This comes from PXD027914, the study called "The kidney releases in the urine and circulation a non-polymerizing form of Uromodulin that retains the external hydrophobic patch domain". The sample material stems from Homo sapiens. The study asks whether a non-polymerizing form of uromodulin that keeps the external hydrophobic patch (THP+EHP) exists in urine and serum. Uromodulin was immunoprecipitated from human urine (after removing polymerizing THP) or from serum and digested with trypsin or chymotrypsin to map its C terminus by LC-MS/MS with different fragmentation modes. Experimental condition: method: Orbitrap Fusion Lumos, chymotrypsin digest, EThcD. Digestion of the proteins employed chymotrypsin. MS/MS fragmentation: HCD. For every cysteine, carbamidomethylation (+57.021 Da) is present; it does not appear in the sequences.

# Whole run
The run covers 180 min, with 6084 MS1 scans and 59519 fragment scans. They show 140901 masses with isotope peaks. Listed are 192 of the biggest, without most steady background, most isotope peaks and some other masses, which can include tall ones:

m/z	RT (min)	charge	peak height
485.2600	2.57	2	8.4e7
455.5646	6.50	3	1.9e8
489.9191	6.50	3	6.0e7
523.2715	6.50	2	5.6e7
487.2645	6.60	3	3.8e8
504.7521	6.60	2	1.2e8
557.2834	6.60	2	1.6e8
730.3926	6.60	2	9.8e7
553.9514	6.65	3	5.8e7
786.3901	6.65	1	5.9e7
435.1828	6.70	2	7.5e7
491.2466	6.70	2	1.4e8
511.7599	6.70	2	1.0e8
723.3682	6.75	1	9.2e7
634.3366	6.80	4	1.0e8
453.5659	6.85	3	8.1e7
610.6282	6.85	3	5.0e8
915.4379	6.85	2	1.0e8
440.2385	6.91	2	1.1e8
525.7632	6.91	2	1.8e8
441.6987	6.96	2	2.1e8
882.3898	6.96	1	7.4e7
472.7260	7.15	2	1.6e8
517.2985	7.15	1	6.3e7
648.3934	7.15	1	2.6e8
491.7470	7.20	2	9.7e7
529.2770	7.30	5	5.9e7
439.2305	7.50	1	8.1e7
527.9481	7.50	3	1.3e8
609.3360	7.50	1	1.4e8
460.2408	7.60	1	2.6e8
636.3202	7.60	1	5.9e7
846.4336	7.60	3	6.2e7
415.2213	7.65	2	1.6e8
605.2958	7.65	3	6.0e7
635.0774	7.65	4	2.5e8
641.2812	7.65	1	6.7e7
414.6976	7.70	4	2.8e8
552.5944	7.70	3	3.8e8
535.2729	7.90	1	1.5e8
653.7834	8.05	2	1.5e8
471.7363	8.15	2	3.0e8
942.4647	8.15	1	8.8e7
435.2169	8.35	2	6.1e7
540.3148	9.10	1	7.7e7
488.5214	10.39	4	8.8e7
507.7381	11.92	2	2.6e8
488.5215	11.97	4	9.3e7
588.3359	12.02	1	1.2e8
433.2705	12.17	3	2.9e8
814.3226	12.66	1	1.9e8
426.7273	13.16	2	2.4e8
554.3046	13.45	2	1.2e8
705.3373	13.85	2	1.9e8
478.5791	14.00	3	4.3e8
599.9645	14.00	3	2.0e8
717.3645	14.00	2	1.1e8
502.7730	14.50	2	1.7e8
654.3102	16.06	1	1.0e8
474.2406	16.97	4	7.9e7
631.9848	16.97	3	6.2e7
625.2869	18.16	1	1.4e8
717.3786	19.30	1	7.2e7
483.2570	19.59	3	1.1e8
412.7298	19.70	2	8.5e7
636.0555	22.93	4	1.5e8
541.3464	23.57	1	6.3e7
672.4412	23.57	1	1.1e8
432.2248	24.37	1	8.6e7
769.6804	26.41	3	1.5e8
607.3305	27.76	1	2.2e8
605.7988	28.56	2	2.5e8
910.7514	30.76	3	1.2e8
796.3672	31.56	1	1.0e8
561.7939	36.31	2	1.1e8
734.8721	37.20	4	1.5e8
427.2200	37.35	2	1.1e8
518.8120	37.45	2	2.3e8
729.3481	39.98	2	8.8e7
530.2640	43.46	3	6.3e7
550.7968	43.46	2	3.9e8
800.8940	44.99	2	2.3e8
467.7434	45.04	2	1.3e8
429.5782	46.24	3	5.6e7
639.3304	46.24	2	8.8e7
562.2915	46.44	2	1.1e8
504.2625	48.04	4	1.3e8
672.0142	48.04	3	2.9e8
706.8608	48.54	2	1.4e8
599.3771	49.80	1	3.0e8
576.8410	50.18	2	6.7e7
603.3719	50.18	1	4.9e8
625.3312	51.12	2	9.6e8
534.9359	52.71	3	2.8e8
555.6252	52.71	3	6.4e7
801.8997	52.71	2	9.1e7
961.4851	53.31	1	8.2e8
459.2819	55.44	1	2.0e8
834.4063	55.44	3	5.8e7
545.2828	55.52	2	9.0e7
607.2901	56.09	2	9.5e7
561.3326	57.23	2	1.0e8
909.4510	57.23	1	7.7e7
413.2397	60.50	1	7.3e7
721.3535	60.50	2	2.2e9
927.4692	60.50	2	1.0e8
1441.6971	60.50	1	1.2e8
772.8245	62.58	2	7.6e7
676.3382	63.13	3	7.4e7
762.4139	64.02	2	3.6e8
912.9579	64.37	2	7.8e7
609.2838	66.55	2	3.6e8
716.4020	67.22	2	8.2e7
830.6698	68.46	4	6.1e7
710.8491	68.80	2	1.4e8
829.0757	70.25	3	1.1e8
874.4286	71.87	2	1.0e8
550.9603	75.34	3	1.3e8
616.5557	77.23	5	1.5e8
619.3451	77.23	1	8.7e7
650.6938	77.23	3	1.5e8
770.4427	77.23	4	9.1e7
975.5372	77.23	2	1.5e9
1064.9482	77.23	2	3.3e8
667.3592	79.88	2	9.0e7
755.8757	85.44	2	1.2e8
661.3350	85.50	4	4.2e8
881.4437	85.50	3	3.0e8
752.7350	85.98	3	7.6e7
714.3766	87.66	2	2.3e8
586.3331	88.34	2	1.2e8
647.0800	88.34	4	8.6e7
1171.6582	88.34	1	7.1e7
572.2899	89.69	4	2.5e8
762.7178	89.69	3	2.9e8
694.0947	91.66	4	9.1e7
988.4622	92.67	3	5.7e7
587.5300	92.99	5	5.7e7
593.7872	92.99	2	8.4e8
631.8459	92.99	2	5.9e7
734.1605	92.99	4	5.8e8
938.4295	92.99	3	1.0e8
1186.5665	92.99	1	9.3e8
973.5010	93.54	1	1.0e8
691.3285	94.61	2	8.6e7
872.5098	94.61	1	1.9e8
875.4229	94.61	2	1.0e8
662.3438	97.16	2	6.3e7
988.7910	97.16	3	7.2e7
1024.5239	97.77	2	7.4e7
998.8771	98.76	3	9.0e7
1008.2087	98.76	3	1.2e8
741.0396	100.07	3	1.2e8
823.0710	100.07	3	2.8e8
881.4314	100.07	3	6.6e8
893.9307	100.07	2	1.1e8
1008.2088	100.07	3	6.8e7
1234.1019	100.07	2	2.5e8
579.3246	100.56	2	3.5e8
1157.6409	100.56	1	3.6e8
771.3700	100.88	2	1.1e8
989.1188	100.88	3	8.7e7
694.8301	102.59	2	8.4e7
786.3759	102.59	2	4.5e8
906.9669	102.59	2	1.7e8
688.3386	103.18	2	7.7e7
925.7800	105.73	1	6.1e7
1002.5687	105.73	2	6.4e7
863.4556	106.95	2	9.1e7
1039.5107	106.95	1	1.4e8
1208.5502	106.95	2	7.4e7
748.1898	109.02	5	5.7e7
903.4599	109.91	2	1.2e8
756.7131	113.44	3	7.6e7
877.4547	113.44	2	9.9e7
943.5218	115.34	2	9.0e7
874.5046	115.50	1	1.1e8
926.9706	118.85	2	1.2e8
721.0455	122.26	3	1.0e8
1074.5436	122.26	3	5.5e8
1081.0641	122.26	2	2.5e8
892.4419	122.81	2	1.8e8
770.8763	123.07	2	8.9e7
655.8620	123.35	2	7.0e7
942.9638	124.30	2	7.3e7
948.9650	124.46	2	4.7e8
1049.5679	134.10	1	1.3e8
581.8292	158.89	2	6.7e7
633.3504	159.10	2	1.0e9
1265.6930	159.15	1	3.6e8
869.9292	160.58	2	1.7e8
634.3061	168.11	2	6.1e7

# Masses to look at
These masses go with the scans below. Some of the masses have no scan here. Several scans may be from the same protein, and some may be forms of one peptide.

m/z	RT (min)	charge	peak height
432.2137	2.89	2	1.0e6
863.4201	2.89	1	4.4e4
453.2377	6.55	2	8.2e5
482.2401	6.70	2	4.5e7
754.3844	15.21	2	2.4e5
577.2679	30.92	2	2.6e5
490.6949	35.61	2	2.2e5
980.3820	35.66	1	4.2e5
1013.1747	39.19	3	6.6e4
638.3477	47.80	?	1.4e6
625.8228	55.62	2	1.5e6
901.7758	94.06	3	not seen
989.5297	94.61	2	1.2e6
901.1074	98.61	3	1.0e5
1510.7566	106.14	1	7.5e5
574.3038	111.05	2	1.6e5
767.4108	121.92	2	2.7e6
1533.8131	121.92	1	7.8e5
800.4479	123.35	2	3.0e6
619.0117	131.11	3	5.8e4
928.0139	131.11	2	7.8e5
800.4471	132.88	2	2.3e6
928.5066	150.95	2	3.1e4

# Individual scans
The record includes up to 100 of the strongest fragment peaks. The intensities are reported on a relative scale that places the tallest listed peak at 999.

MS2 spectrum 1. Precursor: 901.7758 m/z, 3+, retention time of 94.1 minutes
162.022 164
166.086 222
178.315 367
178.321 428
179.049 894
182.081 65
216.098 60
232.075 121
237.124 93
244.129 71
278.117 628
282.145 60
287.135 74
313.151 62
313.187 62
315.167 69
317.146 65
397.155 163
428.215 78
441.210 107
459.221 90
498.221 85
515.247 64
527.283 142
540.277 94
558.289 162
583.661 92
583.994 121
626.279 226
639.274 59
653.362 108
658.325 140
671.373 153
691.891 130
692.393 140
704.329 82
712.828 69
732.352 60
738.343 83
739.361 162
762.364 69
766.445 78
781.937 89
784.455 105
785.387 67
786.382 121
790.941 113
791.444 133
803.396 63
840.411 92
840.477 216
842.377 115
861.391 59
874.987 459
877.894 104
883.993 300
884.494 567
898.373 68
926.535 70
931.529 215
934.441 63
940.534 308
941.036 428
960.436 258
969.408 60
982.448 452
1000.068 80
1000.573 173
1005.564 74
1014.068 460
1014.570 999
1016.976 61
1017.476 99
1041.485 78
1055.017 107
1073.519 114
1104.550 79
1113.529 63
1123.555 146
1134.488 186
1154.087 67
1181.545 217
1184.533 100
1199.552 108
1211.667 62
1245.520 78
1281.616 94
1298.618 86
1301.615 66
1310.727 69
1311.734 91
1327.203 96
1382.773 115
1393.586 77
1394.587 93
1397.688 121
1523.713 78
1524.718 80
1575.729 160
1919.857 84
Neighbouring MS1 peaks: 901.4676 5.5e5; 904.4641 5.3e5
Best candidate: AATSQVLLPSKDVMQGTDEHVCKW picked at isotope +3
Reliability: 0.85
Interpreted peaks:
244.13,b_3
313.15,b_4-18
441.21,b_5-18
459.22,b_5
540.28,b_6-18
558.29,b_6
653.36,b_7-18
671.37,b_7
766.45,b_8-18
784.46,b_8
1055.02,b_20^2+
1104.55,b_21^2+
1211.67,b_12
1310.73,b_13
1311.73,b_13 iso1

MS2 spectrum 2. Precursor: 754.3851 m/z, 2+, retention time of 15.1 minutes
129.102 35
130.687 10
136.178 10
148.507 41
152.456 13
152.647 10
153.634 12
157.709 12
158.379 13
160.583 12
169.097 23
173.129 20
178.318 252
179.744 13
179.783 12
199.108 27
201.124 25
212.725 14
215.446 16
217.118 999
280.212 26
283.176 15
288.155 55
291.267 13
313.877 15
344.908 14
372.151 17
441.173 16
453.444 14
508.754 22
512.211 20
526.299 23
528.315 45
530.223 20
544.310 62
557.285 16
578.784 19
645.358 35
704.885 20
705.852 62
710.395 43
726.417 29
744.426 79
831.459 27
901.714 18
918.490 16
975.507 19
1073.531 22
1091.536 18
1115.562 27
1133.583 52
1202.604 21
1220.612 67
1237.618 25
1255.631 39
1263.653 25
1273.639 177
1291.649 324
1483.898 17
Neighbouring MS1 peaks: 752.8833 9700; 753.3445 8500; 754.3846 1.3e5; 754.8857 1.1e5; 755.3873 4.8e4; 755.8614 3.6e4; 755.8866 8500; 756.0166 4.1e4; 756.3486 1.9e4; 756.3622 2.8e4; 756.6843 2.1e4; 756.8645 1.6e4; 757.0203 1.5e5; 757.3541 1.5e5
Best candidate: GKGTTVTVSSGSASAPT
Reliability: 0.99
Interpreted peaks:
169.10,b_2-17
173.13,int TV-28
199.11,y_2-18
201.12,int TV
217.12,y_2
288.16,y_3
526.30,b_6-18
544.31,b_6
645.36,b_7
726.42,b_8-18
744.43,b_8
831.46,b_9
918.49,b_10
975.51,b_11
1115.56,b_13-18
1133.58,b_13
1202.60,b_14-18
1220.61,b_14
1263.65,a_15
1273.64,b_15-18
1291.65,b_15

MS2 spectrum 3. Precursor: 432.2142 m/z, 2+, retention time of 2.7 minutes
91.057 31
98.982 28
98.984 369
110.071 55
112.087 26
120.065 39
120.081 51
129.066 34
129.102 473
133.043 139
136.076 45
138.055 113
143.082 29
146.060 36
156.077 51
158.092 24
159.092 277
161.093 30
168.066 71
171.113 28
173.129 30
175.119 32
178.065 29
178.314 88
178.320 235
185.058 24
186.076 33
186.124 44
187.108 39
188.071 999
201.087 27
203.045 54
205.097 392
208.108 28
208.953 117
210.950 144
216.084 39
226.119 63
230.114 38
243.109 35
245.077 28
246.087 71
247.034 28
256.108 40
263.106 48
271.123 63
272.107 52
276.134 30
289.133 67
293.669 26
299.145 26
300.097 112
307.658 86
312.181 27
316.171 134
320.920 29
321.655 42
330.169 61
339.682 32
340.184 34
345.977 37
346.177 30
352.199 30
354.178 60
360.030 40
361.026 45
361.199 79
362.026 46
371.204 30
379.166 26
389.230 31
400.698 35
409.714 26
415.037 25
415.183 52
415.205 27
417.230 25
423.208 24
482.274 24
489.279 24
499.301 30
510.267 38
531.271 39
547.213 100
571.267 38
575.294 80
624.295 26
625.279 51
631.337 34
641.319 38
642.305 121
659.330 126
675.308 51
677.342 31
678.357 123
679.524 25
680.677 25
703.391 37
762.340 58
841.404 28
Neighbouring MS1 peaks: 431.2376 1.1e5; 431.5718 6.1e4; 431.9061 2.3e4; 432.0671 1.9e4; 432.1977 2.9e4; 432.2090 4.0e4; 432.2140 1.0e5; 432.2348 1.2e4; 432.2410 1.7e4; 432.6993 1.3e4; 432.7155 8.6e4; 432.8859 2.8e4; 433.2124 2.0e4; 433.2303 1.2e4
Best candidate: CKKNGAW
Reliability: 0.99
Interpreted peaks:
133.04,a_1
159.09,immonium W
205.10,y_1
243.11,int NGA
271.12,b_2-18
272.11,b_2-17
276.13,y_2
289.13,b_2
321.66,b_6-17^2+
330.17,b_6^2+
352.20,y_6^2+
371.20,int KNGA
389.23,a_3
417.23,b_3
423.21,precursor-18^2+
531.27,b_4
571.27,b_5-17
575.29,y_5
631.34,a_6
641.32,b_6-18
642.31,b_6-17
659.33,b_6
703.39,y_6

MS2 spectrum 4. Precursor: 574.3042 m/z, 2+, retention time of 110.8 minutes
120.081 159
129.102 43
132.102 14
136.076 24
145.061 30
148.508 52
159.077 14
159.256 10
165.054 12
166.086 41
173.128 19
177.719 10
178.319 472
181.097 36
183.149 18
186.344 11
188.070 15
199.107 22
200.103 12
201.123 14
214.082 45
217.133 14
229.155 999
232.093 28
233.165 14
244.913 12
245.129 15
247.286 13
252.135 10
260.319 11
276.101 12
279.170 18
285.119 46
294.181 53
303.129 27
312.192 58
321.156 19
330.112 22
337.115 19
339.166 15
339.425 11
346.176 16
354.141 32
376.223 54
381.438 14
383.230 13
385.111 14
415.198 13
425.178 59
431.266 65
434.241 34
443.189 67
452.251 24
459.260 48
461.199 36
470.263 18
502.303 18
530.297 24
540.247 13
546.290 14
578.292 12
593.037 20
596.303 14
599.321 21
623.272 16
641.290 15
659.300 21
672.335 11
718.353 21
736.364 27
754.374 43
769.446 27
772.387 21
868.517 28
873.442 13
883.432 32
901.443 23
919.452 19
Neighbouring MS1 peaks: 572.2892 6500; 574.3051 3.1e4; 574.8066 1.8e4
Best candidate: SGSASAPTLFPL
Reliability: 0.99
Interpreted peaks:
120.08,immonium F
132.10,y_1
145.06,b_2
159.08,int SA
181.10,int PT-18
199.11,int PT
214.08,b_3-18
217.13,int FP-28
229.16,y_2
232.09,b_3
245.13,int FP
285.12,b_4-18
294.18,int PTL-18
303.13,b_4
312.19,int PTL
376.22,y_3
383.23,int APTL
443.19,b_6-18
459.26,int PTLF
461.20,b_6
540.25,b_7-18
641.29,b_8-18
659.30,b_8
754.37,b_9-18
772.39,b_9
901.44,b_10-18
919.45,b_10

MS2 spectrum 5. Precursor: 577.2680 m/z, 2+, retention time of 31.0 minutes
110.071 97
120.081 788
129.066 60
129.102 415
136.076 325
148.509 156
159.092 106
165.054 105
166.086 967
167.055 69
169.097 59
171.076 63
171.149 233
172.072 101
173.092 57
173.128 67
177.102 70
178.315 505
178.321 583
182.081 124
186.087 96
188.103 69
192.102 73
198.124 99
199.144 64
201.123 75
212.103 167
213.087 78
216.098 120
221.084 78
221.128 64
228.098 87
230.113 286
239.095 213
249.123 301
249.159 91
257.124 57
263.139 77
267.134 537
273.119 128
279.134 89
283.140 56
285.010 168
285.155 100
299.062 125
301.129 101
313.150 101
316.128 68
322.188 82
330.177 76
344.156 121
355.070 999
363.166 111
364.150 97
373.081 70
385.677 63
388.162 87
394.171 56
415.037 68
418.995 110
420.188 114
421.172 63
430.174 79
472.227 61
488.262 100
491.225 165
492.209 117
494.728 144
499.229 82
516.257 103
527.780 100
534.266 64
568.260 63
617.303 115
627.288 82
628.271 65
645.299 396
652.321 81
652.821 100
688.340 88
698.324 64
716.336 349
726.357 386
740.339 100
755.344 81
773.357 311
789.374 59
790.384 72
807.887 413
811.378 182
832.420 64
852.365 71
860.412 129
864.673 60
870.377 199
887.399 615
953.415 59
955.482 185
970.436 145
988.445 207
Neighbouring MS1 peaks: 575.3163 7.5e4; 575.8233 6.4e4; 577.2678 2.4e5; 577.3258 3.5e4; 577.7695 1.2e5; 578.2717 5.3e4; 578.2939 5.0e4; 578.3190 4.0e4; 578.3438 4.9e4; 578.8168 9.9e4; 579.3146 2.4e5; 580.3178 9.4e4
Best candidate: KSNWEAGNTF
Reliability: 0.99
Interpreted peaks:
120.08,immonium F
159.09,immonium W
166.09,y_1
198.12,b_2-18
249.12,y_2-18
267.13,y_2
273.12,int GNT
313.15,b_3-17
330.18,b_3
344.16,int AGNT
363.17,y_3-18
364.15,y_3-17
388.16,int SNW
420.19,y_4-18
421.17,y_4-17
430.17,int NWE
488.26,a_4
491.23,y_5-18
492.21,y_5-17
494.73,b_9^2+
499.23,b_4-17
516.26,b_4
568.26,precursor-18^2+
617.30,a_5
627.29,b_5-18
628.27,b_5-17
645.30,b_5
688.34,a_6
698.32,b_6-18
716.34,b_6
755.34,b_7-18
773.36,b_7
870.38,b_8-17
887.40,b_8
970.44,b_9-18
988.45,b_9

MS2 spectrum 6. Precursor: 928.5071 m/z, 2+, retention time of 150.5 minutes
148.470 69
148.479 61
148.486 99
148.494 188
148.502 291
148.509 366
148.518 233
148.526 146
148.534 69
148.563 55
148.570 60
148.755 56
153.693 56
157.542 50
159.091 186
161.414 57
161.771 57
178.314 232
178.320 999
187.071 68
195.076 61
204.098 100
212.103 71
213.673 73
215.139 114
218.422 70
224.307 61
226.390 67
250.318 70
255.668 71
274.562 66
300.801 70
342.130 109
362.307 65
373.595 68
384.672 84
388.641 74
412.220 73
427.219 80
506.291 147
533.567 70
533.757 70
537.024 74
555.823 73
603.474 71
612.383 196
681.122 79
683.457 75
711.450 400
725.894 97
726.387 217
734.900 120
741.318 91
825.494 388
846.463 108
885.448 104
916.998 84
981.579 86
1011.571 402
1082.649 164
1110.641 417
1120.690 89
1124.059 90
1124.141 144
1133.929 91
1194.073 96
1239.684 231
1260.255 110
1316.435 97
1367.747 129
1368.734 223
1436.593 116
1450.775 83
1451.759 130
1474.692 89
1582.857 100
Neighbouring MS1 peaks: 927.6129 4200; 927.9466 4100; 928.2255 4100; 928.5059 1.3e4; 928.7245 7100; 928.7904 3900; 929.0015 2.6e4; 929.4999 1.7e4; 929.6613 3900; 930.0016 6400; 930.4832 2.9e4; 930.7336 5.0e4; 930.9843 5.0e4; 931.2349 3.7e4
Best candidate: ARVTALVNWVQ(deam)QTLAAN
Reliability: 0.98
Interpreted peaks:
159.09,immonium W
187.07,y_2-17
204.10,y_2
506.29,b_9^2+
555.82,b_10^2+
612.38,b_6
683.46,a_7
711.45,b_7
725.89,b_13-18^2+
726.39,b_13-17^2+
734.90,b_13^2+
825.49,b_8
1011.57,b_9
1082.65,a_10
1110.64,b_10
1239.68,b_11
1367.75,b_12
1450.78,b_13-18
1451.76,b_13-17

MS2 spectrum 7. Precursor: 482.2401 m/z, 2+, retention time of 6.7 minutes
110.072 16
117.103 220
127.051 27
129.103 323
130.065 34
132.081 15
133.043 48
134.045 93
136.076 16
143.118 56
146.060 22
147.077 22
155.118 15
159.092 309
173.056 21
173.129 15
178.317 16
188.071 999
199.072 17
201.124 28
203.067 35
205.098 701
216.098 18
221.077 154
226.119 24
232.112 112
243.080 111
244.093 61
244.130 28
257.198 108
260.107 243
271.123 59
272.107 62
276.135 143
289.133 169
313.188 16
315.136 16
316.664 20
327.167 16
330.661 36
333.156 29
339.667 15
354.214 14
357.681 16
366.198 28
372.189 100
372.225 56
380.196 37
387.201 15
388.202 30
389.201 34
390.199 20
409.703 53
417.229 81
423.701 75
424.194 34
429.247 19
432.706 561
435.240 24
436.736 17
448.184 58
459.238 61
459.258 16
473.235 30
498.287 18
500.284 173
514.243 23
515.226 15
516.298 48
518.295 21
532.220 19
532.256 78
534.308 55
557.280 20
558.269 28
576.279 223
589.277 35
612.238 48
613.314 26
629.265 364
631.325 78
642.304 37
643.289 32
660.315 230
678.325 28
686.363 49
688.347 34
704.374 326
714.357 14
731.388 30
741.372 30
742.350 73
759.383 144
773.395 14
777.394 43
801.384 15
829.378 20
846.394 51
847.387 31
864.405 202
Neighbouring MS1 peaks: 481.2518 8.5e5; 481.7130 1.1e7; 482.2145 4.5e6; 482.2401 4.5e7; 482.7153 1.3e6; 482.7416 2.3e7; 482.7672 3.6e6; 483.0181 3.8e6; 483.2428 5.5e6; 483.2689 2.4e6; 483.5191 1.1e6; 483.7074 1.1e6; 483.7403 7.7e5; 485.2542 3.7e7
Compared with scan 3, this peptide measures about 100.05 Da heavier. The peaks in common include scan 3's y_1 and y_2. Shifted by that mass, divided by the ion's charge: that scan's b_4 to 631.33 (b_5 here), b_6 to 759.38 (b_7 here), b_6^2+ to 380.20 (b_7^2+ here).
Best candidate: VCKKN(deam)GAW
Reliability: 0.99
Interpreted peaks:
133.04,immonium C(cam)
159.09,immonium W
173.06,int N(deam)G
205.10,y_1
232.11,a_2
244.09,int N(deam)GA
244.13,int KN(deam)
257.20,int KK
260.11,b_2
276.14,y_2
289.13,int CK
333.16,y_3
372.19,int KN(deam)GA
372.23,int KKN(deam)
380.20,b_7^2+
388.20,b_3
417.23,int CKK
424.19,y_7-17^2+
429.25,int KKN(deam)G
432.71,y_7^2+
448.18,y_4
473.24,precursor-18^2+
498.29,b_4-18
516.30,b_4
532.26,int CKKN(deam)
576.28,y_5
613.31,b_5-18
631.33,b_5
688.35,b_6
704.37,y_6
731.39,a_7
741.37,b_7-18
742.35,b_7-17
759.38,b_7
864.41,y_7

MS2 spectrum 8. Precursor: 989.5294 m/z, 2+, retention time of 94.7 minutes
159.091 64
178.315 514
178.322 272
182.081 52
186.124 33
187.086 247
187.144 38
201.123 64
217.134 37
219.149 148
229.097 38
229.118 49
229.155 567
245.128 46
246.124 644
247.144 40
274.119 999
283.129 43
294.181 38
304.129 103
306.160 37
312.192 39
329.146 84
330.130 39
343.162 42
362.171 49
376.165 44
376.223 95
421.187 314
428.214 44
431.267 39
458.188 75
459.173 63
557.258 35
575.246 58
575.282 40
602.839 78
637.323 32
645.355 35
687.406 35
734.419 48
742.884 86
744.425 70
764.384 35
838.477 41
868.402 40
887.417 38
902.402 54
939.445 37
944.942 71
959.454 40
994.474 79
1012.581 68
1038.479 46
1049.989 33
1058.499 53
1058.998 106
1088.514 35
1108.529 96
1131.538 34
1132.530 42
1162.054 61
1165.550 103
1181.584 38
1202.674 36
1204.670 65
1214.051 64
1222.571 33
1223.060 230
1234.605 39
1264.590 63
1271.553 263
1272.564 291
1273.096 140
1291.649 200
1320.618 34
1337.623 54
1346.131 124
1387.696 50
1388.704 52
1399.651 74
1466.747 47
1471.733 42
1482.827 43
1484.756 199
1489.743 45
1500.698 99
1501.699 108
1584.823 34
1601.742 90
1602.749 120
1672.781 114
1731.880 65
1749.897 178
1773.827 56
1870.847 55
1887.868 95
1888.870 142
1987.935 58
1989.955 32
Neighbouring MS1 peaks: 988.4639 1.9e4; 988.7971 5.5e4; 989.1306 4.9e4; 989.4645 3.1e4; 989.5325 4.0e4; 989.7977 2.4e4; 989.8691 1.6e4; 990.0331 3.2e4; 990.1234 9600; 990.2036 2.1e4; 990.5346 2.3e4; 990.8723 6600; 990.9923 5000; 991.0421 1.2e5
Against scan 2, this peptide measures about 470.29 Da heavier. The peaks in common include that scan's b_7, b_8 and b_15. Moved by the same mass: scan 2's y_2 to 687.41 (y_6 here).
Best candidate: GKGTTVTVSSGSASAPTLFPL
Reliability: 0.90
Interpreted peaks:
186.12,b_2
229.16,y_2
376.22,y_3
428.21,b_5-17
637.32,b_15-18^2+
645.36,b_7
687.41,y_6
744.43,b_8
1291.65,b_15
1388.70,b_16
1471.73,b_17-18
1489.74,b_17
1584.82,b_18-18
1731.88,b_19-18
1749.90,b_19

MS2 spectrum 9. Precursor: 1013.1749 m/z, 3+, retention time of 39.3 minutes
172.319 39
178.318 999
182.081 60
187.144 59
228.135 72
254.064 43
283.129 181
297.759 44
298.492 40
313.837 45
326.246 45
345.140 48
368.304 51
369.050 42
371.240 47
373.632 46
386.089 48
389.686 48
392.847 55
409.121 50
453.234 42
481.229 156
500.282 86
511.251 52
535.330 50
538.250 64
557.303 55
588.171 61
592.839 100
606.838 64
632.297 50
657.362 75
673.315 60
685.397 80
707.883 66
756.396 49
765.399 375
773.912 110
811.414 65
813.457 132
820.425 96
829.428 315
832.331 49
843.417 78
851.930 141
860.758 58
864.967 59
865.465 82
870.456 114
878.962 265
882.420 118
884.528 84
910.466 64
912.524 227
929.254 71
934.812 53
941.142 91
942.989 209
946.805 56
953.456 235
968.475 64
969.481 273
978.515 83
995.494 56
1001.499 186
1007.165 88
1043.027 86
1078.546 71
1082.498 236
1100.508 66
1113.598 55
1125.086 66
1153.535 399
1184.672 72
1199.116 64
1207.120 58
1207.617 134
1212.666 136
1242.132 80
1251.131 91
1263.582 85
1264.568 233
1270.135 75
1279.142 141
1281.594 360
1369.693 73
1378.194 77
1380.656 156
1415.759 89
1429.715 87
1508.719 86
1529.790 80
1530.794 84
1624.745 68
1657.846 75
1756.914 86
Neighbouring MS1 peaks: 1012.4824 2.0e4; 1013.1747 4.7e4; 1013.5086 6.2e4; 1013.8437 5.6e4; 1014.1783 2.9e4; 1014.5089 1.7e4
Best candidate: SLR(me)EGKQVGSGVTTDQVQAEAKESGPTTY
Reliability: 0.85
Interpreted peaks:
182.08,y_1
228.14,int QV
283.13,y_2
345.14,int TDQ
371.24,b_3
481.23,y_4
500.28,b_4
538.25,y_5
557.30,b_5
606.84,b_12^2+
632.30,y_12-18^2+
657.36,b_13^2+
685.40,b_6
707.88,b_14^2+
756.40,b_15-18^2+
765.40,b_15^2+
813.46,b_7
820.43,b_16-18^2+
829.43,b_16^2+
870.46,b_17-17^2+
878.96,b_17^2+
882.42,y_8
884.53,a_8
912.52,b_8
942.99,b_18^2+
953.46,y_9
978.52,b_19^2+
1007.17,precursor-18^3+
1043.03,b_20^2+
1078.55,b_21^2+
1082.50,y_10
1113.60,b_11
1153.54,y_11
1184.67,a_12
1207.12,b_23^2+
1207.62,b_23^2+ iso1
1212.67,b_12
1263.58,y_12-18
1264.57,y_12-17
1270.14,b_25-18^2+
1279.14,b_25^2+
1281.59,y_12
1369.69,b_27-17^2+
1378.19,b_27^2+
1380.66,y_13
1508.72,y_14
1529.79,b_15
1530.79,b_15 iso1
1657.85,b_16
1756.91,b_17

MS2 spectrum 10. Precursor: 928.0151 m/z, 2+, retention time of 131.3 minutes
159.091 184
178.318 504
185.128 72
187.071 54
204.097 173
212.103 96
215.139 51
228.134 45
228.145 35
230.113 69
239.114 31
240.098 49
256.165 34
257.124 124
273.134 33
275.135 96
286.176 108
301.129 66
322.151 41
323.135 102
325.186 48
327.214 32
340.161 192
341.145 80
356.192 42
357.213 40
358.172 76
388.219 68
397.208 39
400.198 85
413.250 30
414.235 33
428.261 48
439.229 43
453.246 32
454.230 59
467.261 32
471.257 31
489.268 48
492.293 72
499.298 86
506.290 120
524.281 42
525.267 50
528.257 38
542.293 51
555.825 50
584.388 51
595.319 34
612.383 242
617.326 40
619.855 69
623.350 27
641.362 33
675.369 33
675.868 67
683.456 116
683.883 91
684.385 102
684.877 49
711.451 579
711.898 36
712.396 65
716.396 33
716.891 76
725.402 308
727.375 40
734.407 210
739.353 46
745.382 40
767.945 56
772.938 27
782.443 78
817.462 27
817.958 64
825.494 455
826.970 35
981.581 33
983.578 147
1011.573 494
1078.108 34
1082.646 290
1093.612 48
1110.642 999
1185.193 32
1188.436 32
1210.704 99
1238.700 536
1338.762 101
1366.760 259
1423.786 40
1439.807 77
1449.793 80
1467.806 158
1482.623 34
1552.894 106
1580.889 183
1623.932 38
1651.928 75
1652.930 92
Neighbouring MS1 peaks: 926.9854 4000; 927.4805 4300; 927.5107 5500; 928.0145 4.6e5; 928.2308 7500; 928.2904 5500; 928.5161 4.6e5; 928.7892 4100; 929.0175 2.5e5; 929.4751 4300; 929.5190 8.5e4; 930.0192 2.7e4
Relative to scan 6, the neutral mass is about 0.98 Da lighter. The peaks in common include that scan's b_6, b_7, b_8, b_9, b_9^2+, b_10, b_10^2+ and y_2. Shifted by that mass, divided by the ion's charge: scan 6's b_11 to 1238.70, b_12 to 1366.76, b_13^2+ to 734.41.
Best candidate: ARVTALVNWVQQTLAAN
Reliability: 0.99
Interpreted peaks:
159.09,immonium W
185.13,int AL
187.07,y_2-17
204.10,y_2
212.10,int QT-18
215.14,int TL
228.13,int VQ
228.15,b_2
230.11,int QT
256.17,int LAA
257.12,y_3-18
273.13,int NW-28
275.14,y_3
286.18,int TAL
301.13,int NW
327.21,b_3
340.16,int QQT-18
356.19,int VQQ
357.21,int TLAA
358.17,int QQT
388.22,y_4
400.20,int VNW
413.25,b_8^2+
414.24,int QTLA
428.26,b_4
471.26,y_5-18
489.27,y_5
499.30,b_5
506.29,b_9^2+
528.26,int NWVQ
555.83,b_10^2+
584.39,a_6
612.38,b_6
617.33,y_6
619.86,b_11^2+
675.37,b_12-17^2+
683.46,a_7
683.88,b_12^2+
684.39,b_12^2+ iso1
711.45,b_7
725.40,b_13-18^2+
727.38,y_7-18
734.41,b_13^2+
745.38,y_7
817.46,b_15-18^2+
817.96,b_15-17^2+
825.49,b_8
983.58,a_9
1011.57,b_9
1082.65,a_10
1093.61,b_10-17
1110.64,b_10
1210.70,a_11
1238.70,b_11
1338.76,a_12
1366.76,b_12
1439.81,a_13
1449.79,b_13-18
1467.81,b_13
1552.89,a_14
1580.89,b_14
1623.93,a_15
1651.93,b_15
1652.93,b_15 iso1

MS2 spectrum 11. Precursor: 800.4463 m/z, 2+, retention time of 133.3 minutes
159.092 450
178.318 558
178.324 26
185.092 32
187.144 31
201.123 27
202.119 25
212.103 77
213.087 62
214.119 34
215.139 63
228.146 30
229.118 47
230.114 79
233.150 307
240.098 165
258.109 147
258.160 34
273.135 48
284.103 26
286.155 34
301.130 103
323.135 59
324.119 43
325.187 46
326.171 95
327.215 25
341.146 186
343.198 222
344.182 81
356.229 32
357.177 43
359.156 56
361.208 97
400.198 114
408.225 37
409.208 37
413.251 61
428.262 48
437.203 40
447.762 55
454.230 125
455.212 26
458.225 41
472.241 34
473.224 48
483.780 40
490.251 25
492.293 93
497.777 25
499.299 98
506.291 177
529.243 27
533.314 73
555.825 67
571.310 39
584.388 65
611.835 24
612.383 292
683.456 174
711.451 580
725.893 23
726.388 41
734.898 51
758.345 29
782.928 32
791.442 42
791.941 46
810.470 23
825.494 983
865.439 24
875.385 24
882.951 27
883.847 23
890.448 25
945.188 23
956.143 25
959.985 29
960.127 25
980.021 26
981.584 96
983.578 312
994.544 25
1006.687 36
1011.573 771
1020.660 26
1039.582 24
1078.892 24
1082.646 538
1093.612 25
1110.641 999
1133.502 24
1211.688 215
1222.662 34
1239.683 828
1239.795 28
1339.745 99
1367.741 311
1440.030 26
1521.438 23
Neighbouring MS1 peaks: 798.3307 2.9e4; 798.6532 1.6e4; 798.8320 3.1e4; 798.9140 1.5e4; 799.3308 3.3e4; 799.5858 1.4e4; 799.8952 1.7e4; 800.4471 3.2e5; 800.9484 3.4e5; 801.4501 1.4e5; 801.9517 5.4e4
Relative to scan 6, the neutral mass is about 256.12 Da lighter. Shared peaks include that scan's b_8, b_9, b_9^2+, b_10, b_10^2+, b_11, b_12 and b_13^2+.
Best candidate: ARVTALVNWVQ(deam)QTL
Reliability: 0.99
Interpreted peaks:
159.09,immonium W
201.12,int VT
202.12,int QT-28
212.10,int QT-18
214.12,int VN
215.14,y_2-18
228.15,b_2
229.12,int VQ(deam)
230.11,int QT
233.15,y_2
258.11,int Q(deam)Q
258.16,int WV-28
273.14,int NW-28
286.16,int WV
301.13,int NW
327.22,b_3
341.15,int Q(deam)QT-18
343.20,y_3-18
344.18,y_3-17
356.23,b_7^2+
357.18,int VQ(deam)Q
359.16,int Q(deam)QT
361.21,y_3
400.20,int VNW
413.25,b_8^2+
428.26,b_4
458.23,int VQ(deam)QT
472.24,y_4-18
473.22,y_4-17
490.25,y_4
497.78,b_9-17^2+
499.30,b_5
506.29,b_9^2+
529.24,int NWVQ(deam)
555.83,b_10^2+
571.31,y_5-18
584.39,a_6
611.84,b_11-17^2+
612.38,b_6
683.46,a_7
711.45,b_7
725.89,b_13-18^2+
726.39,b_13-17^2+
734.90,b_13^2+
791.44,precursor-18^2+
791.94,precursor-17^2+
825.49,b_8
983.58,a_9
994.54,b_9-17
1011.57,b_9
1082.65,a_10
1093.61,b_10-17
1110.64,b_10
1211.69,a_11
1222.66,b_11-17
1239.68,b_11
1339.75,a_12
1367.74,b_12

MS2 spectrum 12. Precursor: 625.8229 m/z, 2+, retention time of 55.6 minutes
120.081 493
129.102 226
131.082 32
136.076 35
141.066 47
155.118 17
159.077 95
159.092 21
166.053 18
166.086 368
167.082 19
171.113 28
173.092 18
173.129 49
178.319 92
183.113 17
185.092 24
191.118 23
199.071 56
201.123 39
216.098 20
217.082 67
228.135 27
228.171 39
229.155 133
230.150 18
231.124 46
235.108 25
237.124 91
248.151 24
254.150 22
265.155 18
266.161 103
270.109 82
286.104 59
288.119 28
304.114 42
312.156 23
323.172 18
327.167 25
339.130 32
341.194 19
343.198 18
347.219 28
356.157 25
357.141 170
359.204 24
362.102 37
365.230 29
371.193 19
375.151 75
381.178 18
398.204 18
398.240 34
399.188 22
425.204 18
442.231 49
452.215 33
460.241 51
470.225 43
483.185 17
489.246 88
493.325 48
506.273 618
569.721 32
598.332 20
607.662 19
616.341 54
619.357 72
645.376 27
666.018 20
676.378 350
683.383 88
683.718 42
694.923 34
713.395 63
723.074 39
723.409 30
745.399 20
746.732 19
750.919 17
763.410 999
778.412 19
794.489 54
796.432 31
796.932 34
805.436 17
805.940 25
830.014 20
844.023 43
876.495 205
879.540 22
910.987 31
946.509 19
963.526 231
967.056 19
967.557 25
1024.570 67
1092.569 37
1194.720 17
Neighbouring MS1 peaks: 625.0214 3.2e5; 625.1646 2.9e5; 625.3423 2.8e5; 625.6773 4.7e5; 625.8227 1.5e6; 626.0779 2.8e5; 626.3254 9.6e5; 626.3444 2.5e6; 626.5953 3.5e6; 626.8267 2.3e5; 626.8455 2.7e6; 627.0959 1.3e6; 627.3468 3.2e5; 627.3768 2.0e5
Best candidate: ASESISGIPSRF
Reliability: 0.99
Interpreted peaks:
120.08,immonium F
131.08,a_2
141.07,b_2-18
159.08,b_2
166.09,y_1
167.08,int PS-18
171.11,int GI
173.13,int SI-28
183.11,int SI-18
185.09,int PS
199.07,int SE-18
201.12,int SI
217.08,int SE
270.11,b_3-18
286.10,int SES-18
288.12,b_3
304.11,int SES
341.19,int PSR
357.14,b_4-18
375.15,b_4
470.23,b_5-18
489.25,y_4-17
506.27,y_4
619.36,y_5
676.38,y_6
745.40,y_7-18
763.41,y_7
876.50,y_8
946.51,y_9-17
963.53,y_9
1092.57,y_10

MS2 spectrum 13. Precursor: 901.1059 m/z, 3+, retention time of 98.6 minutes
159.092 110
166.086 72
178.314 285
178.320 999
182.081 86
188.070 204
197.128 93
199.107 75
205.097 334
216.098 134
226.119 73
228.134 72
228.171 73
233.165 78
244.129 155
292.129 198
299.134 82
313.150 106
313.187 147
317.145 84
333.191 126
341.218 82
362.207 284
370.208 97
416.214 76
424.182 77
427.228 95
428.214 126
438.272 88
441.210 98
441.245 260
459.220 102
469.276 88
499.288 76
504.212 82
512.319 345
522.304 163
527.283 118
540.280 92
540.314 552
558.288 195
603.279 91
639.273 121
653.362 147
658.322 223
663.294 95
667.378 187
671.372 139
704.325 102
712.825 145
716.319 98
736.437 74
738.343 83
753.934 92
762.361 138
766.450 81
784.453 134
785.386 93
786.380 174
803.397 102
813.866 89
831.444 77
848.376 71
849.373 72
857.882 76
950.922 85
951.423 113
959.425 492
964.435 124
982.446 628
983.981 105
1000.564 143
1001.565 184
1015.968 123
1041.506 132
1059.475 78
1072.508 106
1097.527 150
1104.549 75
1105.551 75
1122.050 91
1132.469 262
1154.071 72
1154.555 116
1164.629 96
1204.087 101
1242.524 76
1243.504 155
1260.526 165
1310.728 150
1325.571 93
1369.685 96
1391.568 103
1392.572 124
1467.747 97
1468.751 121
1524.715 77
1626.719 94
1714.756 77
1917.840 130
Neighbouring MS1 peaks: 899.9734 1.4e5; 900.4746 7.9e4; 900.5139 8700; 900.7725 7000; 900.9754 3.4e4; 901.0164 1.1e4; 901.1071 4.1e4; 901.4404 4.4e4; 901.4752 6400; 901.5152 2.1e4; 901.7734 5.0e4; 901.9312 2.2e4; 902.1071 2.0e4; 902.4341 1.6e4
Best candidate: no confident match

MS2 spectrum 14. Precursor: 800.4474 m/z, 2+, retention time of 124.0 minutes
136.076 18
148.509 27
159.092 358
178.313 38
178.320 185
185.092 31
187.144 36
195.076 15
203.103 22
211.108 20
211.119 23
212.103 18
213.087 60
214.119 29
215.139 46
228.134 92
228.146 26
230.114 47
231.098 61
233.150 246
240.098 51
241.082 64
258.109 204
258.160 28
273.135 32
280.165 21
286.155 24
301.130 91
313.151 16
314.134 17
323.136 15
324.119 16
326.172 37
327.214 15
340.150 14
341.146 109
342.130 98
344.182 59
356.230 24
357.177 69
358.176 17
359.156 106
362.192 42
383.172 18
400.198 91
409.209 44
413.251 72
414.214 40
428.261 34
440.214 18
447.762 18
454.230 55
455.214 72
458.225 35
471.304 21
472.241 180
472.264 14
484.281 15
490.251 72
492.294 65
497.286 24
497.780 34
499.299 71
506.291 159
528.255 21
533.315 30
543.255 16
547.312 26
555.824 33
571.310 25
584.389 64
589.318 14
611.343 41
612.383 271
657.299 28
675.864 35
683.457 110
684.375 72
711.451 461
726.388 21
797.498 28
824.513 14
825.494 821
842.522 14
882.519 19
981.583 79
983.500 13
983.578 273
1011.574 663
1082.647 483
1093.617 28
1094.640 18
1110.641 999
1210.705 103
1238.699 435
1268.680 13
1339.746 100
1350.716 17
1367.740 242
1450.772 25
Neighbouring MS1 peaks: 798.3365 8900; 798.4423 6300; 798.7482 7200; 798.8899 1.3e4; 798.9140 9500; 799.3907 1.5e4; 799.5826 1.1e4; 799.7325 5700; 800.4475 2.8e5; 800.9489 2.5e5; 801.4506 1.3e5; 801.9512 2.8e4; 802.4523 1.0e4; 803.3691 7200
The same precursor as scan 11, but 9 min earlier. A modification may sit on another residue here, which would move the fragments between the two sites. Shared peaks include that scan's b_8^2+, b_9, b_9^2+, b_10, b_10^2+, b_12, y_2 and y_4.
Best candidate: ARVTALVNWVQQ(deam)TL
Reliability: 0.99
Interpreted peaks:
159.09,immonium W
203.10,int Q(deam)T-28
211.12,b_2-17
213.09,int Q(deam)T-18
214.12,int VN
215.14,y_2-18
228.13,int VQ
228.15,b_2
230.11,int QQ(deam)-28
231.10,int Q(deam)T
233.15,y_2
258.11,int QQ(deam)
258.16,int WV-28
273.14,int NW-28
286.16,int WV
301.13,int NW
327.21,b_3
341.15,int QQ(deam)T-18
344.18,y_3-18
356.23,b_7^2+
357.18,int VQQ(deam)
359.16,int QQ(deam)T
362.19,y_3
400.20,int VNW
413.25,b_8^2+
414.21,int WVQ
428.26,b_4
458.23,int VQQ(deam)T
471.30,a_5
472.24,y_4-18
490.25,y_4
497.29,b_9-18^2+
497.78,b_9-17^2+
499.30,b_5
506.29,b_9^2+
528.26,int NWVQ
543.26,int WVQQ(deam)
547.31,b_10-17^2+
555.82,b_10^2+
571.31,y_5-18
584.39,a_6
589.32,y_5
611.34,b_11-17^2+
612.38,b_6
675.86,b_12-17^2+
683.46,a_7
684.38,b_12^2+
711.45,b_7
726.39,b_13-17^2+
797.50,a_8
825.49,b_8
983.58,a_9
1011.57,b_9
1082.65,a_10
1093.62,b_10-17
1110.64,b_10
1210.71,a_11
1238.70,b_11
1339.75,a_12
1350.72,b_12-17
1367.74,b_12
1450.77,b_13-18

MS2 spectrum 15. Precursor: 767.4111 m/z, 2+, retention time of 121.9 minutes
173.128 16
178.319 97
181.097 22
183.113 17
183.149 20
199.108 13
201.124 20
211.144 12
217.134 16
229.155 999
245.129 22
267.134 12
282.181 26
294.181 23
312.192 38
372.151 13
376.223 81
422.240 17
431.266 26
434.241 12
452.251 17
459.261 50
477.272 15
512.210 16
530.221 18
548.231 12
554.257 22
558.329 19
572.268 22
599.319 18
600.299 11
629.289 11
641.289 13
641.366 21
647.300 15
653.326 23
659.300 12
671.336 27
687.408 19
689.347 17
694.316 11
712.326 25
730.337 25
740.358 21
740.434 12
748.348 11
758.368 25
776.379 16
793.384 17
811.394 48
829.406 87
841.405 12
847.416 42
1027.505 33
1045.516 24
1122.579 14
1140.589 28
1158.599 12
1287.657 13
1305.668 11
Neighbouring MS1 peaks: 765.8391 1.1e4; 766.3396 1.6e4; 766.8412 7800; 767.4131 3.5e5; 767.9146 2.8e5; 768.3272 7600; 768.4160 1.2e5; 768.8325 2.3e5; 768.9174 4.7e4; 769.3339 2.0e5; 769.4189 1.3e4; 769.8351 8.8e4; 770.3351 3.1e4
Compared with scan 4, the neutral mass is about 386.21 Da heavier. The peaks in common include scan 4's y_2 and y_3. Shifted by that mass: that scan's b_4 to 689.35 (b_8 here), b_6 to 847.42 (b_10 here), b_8 to 1045.52 (b_12 here), b_9 to 1158.60 (b_13 here), b_10 to 1305.67 (b_14 here).
Best candidate: VTVSSGSASAPTLFPL
Reliability: 0.90
Interpreted peaks:
173.13,a_2
181.10,int PT-18
183.11,b_2-18
199.11,int PT
201.12,b_2
211.14,y_2-18
217.13,int FP-28
229.16,y_2
245.13,int FP
282.18,b_3-18
294.18,int PTL-18
312.19,int PTL
376.22,y_3
459.26,int PTLF
600.30,b_7-18
671.34,b_8-18
687.41,y_6
689.35,b_8
740.43,y_7-18
758.37,b_9-18
776.38,b_9
829.41,b_10-18
847.42,b_10
1027.51,b_12-18
1045.52,b_12
1140.59,b_13-18
1158.60,b_13
1287.66,b_14-18
1305.67,b_14

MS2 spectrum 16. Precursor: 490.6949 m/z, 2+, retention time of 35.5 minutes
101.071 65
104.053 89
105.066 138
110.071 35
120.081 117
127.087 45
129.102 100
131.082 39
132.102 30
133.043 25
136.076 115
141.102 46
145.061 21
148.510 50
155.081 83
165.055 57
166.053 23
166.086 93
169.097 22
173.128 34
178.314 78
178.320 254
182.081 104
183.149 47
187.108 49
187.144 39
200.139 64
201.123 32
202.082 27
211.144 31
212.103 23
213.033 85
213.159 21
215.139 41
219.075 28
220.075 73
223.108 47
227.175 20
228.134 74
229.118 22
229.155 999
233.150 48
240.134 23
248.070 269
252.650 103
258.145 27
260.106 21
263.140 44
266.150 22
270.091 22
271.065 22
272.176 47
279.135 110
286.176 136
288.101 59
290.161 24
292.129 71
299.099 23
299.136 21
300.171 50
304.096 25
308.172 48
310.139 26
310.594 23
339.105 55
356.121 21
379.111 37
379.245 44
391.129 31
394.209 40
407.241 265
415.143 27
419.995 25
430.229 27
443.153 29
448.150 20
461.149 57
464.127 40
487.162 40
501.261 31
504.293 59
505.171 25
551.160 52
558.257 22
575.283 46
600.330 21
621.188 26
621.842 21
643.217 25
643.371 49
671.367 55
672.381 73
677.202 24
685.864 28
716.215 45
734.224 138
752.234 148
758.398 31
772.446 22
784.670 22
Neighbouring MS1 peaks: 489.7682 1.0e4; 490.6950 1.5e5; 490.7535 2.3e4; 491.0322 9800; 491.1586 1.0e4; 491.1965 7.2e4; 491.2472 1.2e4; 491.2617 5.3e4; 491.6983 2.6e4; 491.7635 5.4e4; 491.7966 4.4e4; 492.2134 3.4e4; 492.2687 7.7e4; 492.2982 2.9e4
Best candidate: SCMGDSGGPL
Reliability: 0.99
Interpreted peaks:
104.05,immonium M
132.10,y_1
133.04,immonium C(cam)
202.08,int SGG
211.14,y_2-18
212.10,int GGP
220.08,a_2
229.16,y_2
248.07,b_2
286.18,y_3
299.14,int SGGP
304.10,int MGD
379.11,b_3
391.13,int MGDS
430.23,y_5
464.13,int CMGD
551.16,b_5
677.20,b_7-18
734.22,b_8-18
752.23,b_8

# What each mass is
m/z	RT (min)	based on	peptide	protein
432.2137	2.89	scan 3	CKKNGAW	Chymotrypsinogen A (P00766) of Bos taurus, a contaminant
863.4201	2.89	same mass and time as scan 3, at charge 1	CKKNGAW	Chymotrypsinogen A (P00766) of Bos taurus, a contaminant
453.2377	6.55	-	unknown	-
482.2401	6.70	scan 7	VCKKN(deam)GAW	Chymotrypsinogen A (P00766) of Bos taurus, a contaminant
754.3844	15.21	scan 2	GKGTTVTVSSGSASAPT	Immunoglobulin mu heavy chain (P0DOX6)
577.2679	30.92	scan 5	KSNWEAGNTF	-
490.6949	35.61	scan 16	SCMGDSGGPL	Chymotrypsinogen A (P00766) of Bos taurus (or a close relative), a contaminant
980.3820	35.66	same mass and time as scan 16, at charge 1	SCMGDSGGPL	Chymotrypsinogen A (P00766) of Bos taurus (or a close relative), a contaminant
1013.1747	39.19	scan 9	SLR(me)EGKQVGSGVTTDQVQAEAKESGPTTY	Immunoglobulin mu heavy chain (P0DOX6)
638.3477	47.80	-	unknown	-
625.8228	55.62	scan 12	ASESISGIPSRF	-
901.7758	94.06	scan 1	AATSQVLLPSKDVMQGTDEHVCKW picked at isotope +3	Immunoglobulin mu heavy chain (P0DOX6)
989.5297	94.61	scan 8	GKGTTVTVSSGSASAPTLFPL	Immunoglobulin mu heavy chain (P0DOX6)
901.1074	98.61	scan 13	unknown	-
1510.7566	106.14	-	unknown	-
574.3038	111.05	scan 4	SGSASAPTLFPL	Immunoglobulin mu heavy chain (P0DOX6)
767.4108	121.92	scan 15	VTVSSGSASAPTLFPL	Immunoglobulin mu heavy chain (P0DOX6)
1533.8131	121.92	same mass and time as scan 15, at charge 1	VTVSSGSASAPTLFPL	Immunoglobulin mu heavy chain (P0DOX6)
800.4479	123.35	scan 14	ARVTALVNWVQQ(deam)TL	Chymotrypsinogen A (P00766) of Bos taurus, a contaminant
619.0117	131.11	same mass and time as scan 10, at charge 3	ARVTALVNWVQQTLAAN	Chymotrypsinogen A (P00766) of Bos taurus, a contaminant
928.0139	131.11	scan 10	ARVTALVNWVQQTLAAN	Chymotrypsinogen A (P00766) of Bos taurus, a contaminant
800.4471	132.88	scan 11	ARVTALVNWVQ(deam)QTL	Chymotrypsinogen A (P00766) of Bos taurus, a contaminant
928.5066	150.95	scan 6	ARVTALVNWVQ(deam)QTLAAN	Chymotrypsinogen A (P00766) of Bos taurus, a contaminant

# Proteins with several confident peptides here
- Scans 1, 2, 4, 8, 9 and 15: 6 peptides of Immunoglobulin mu heavy chain (P0DOX6). These scans cover residues 117-137, 191-214 and 271-299 of its 576 residues.
- Scans 3, 6, 7, 10, 11, 14 and 16: 5 peptides of Chymotrypsinogen A (P00766, Bos taurus), a common contaminant. These scans cover residues 190-207 and 229-245 of its 245 residues. 1 of the peptides could also come from a close relative.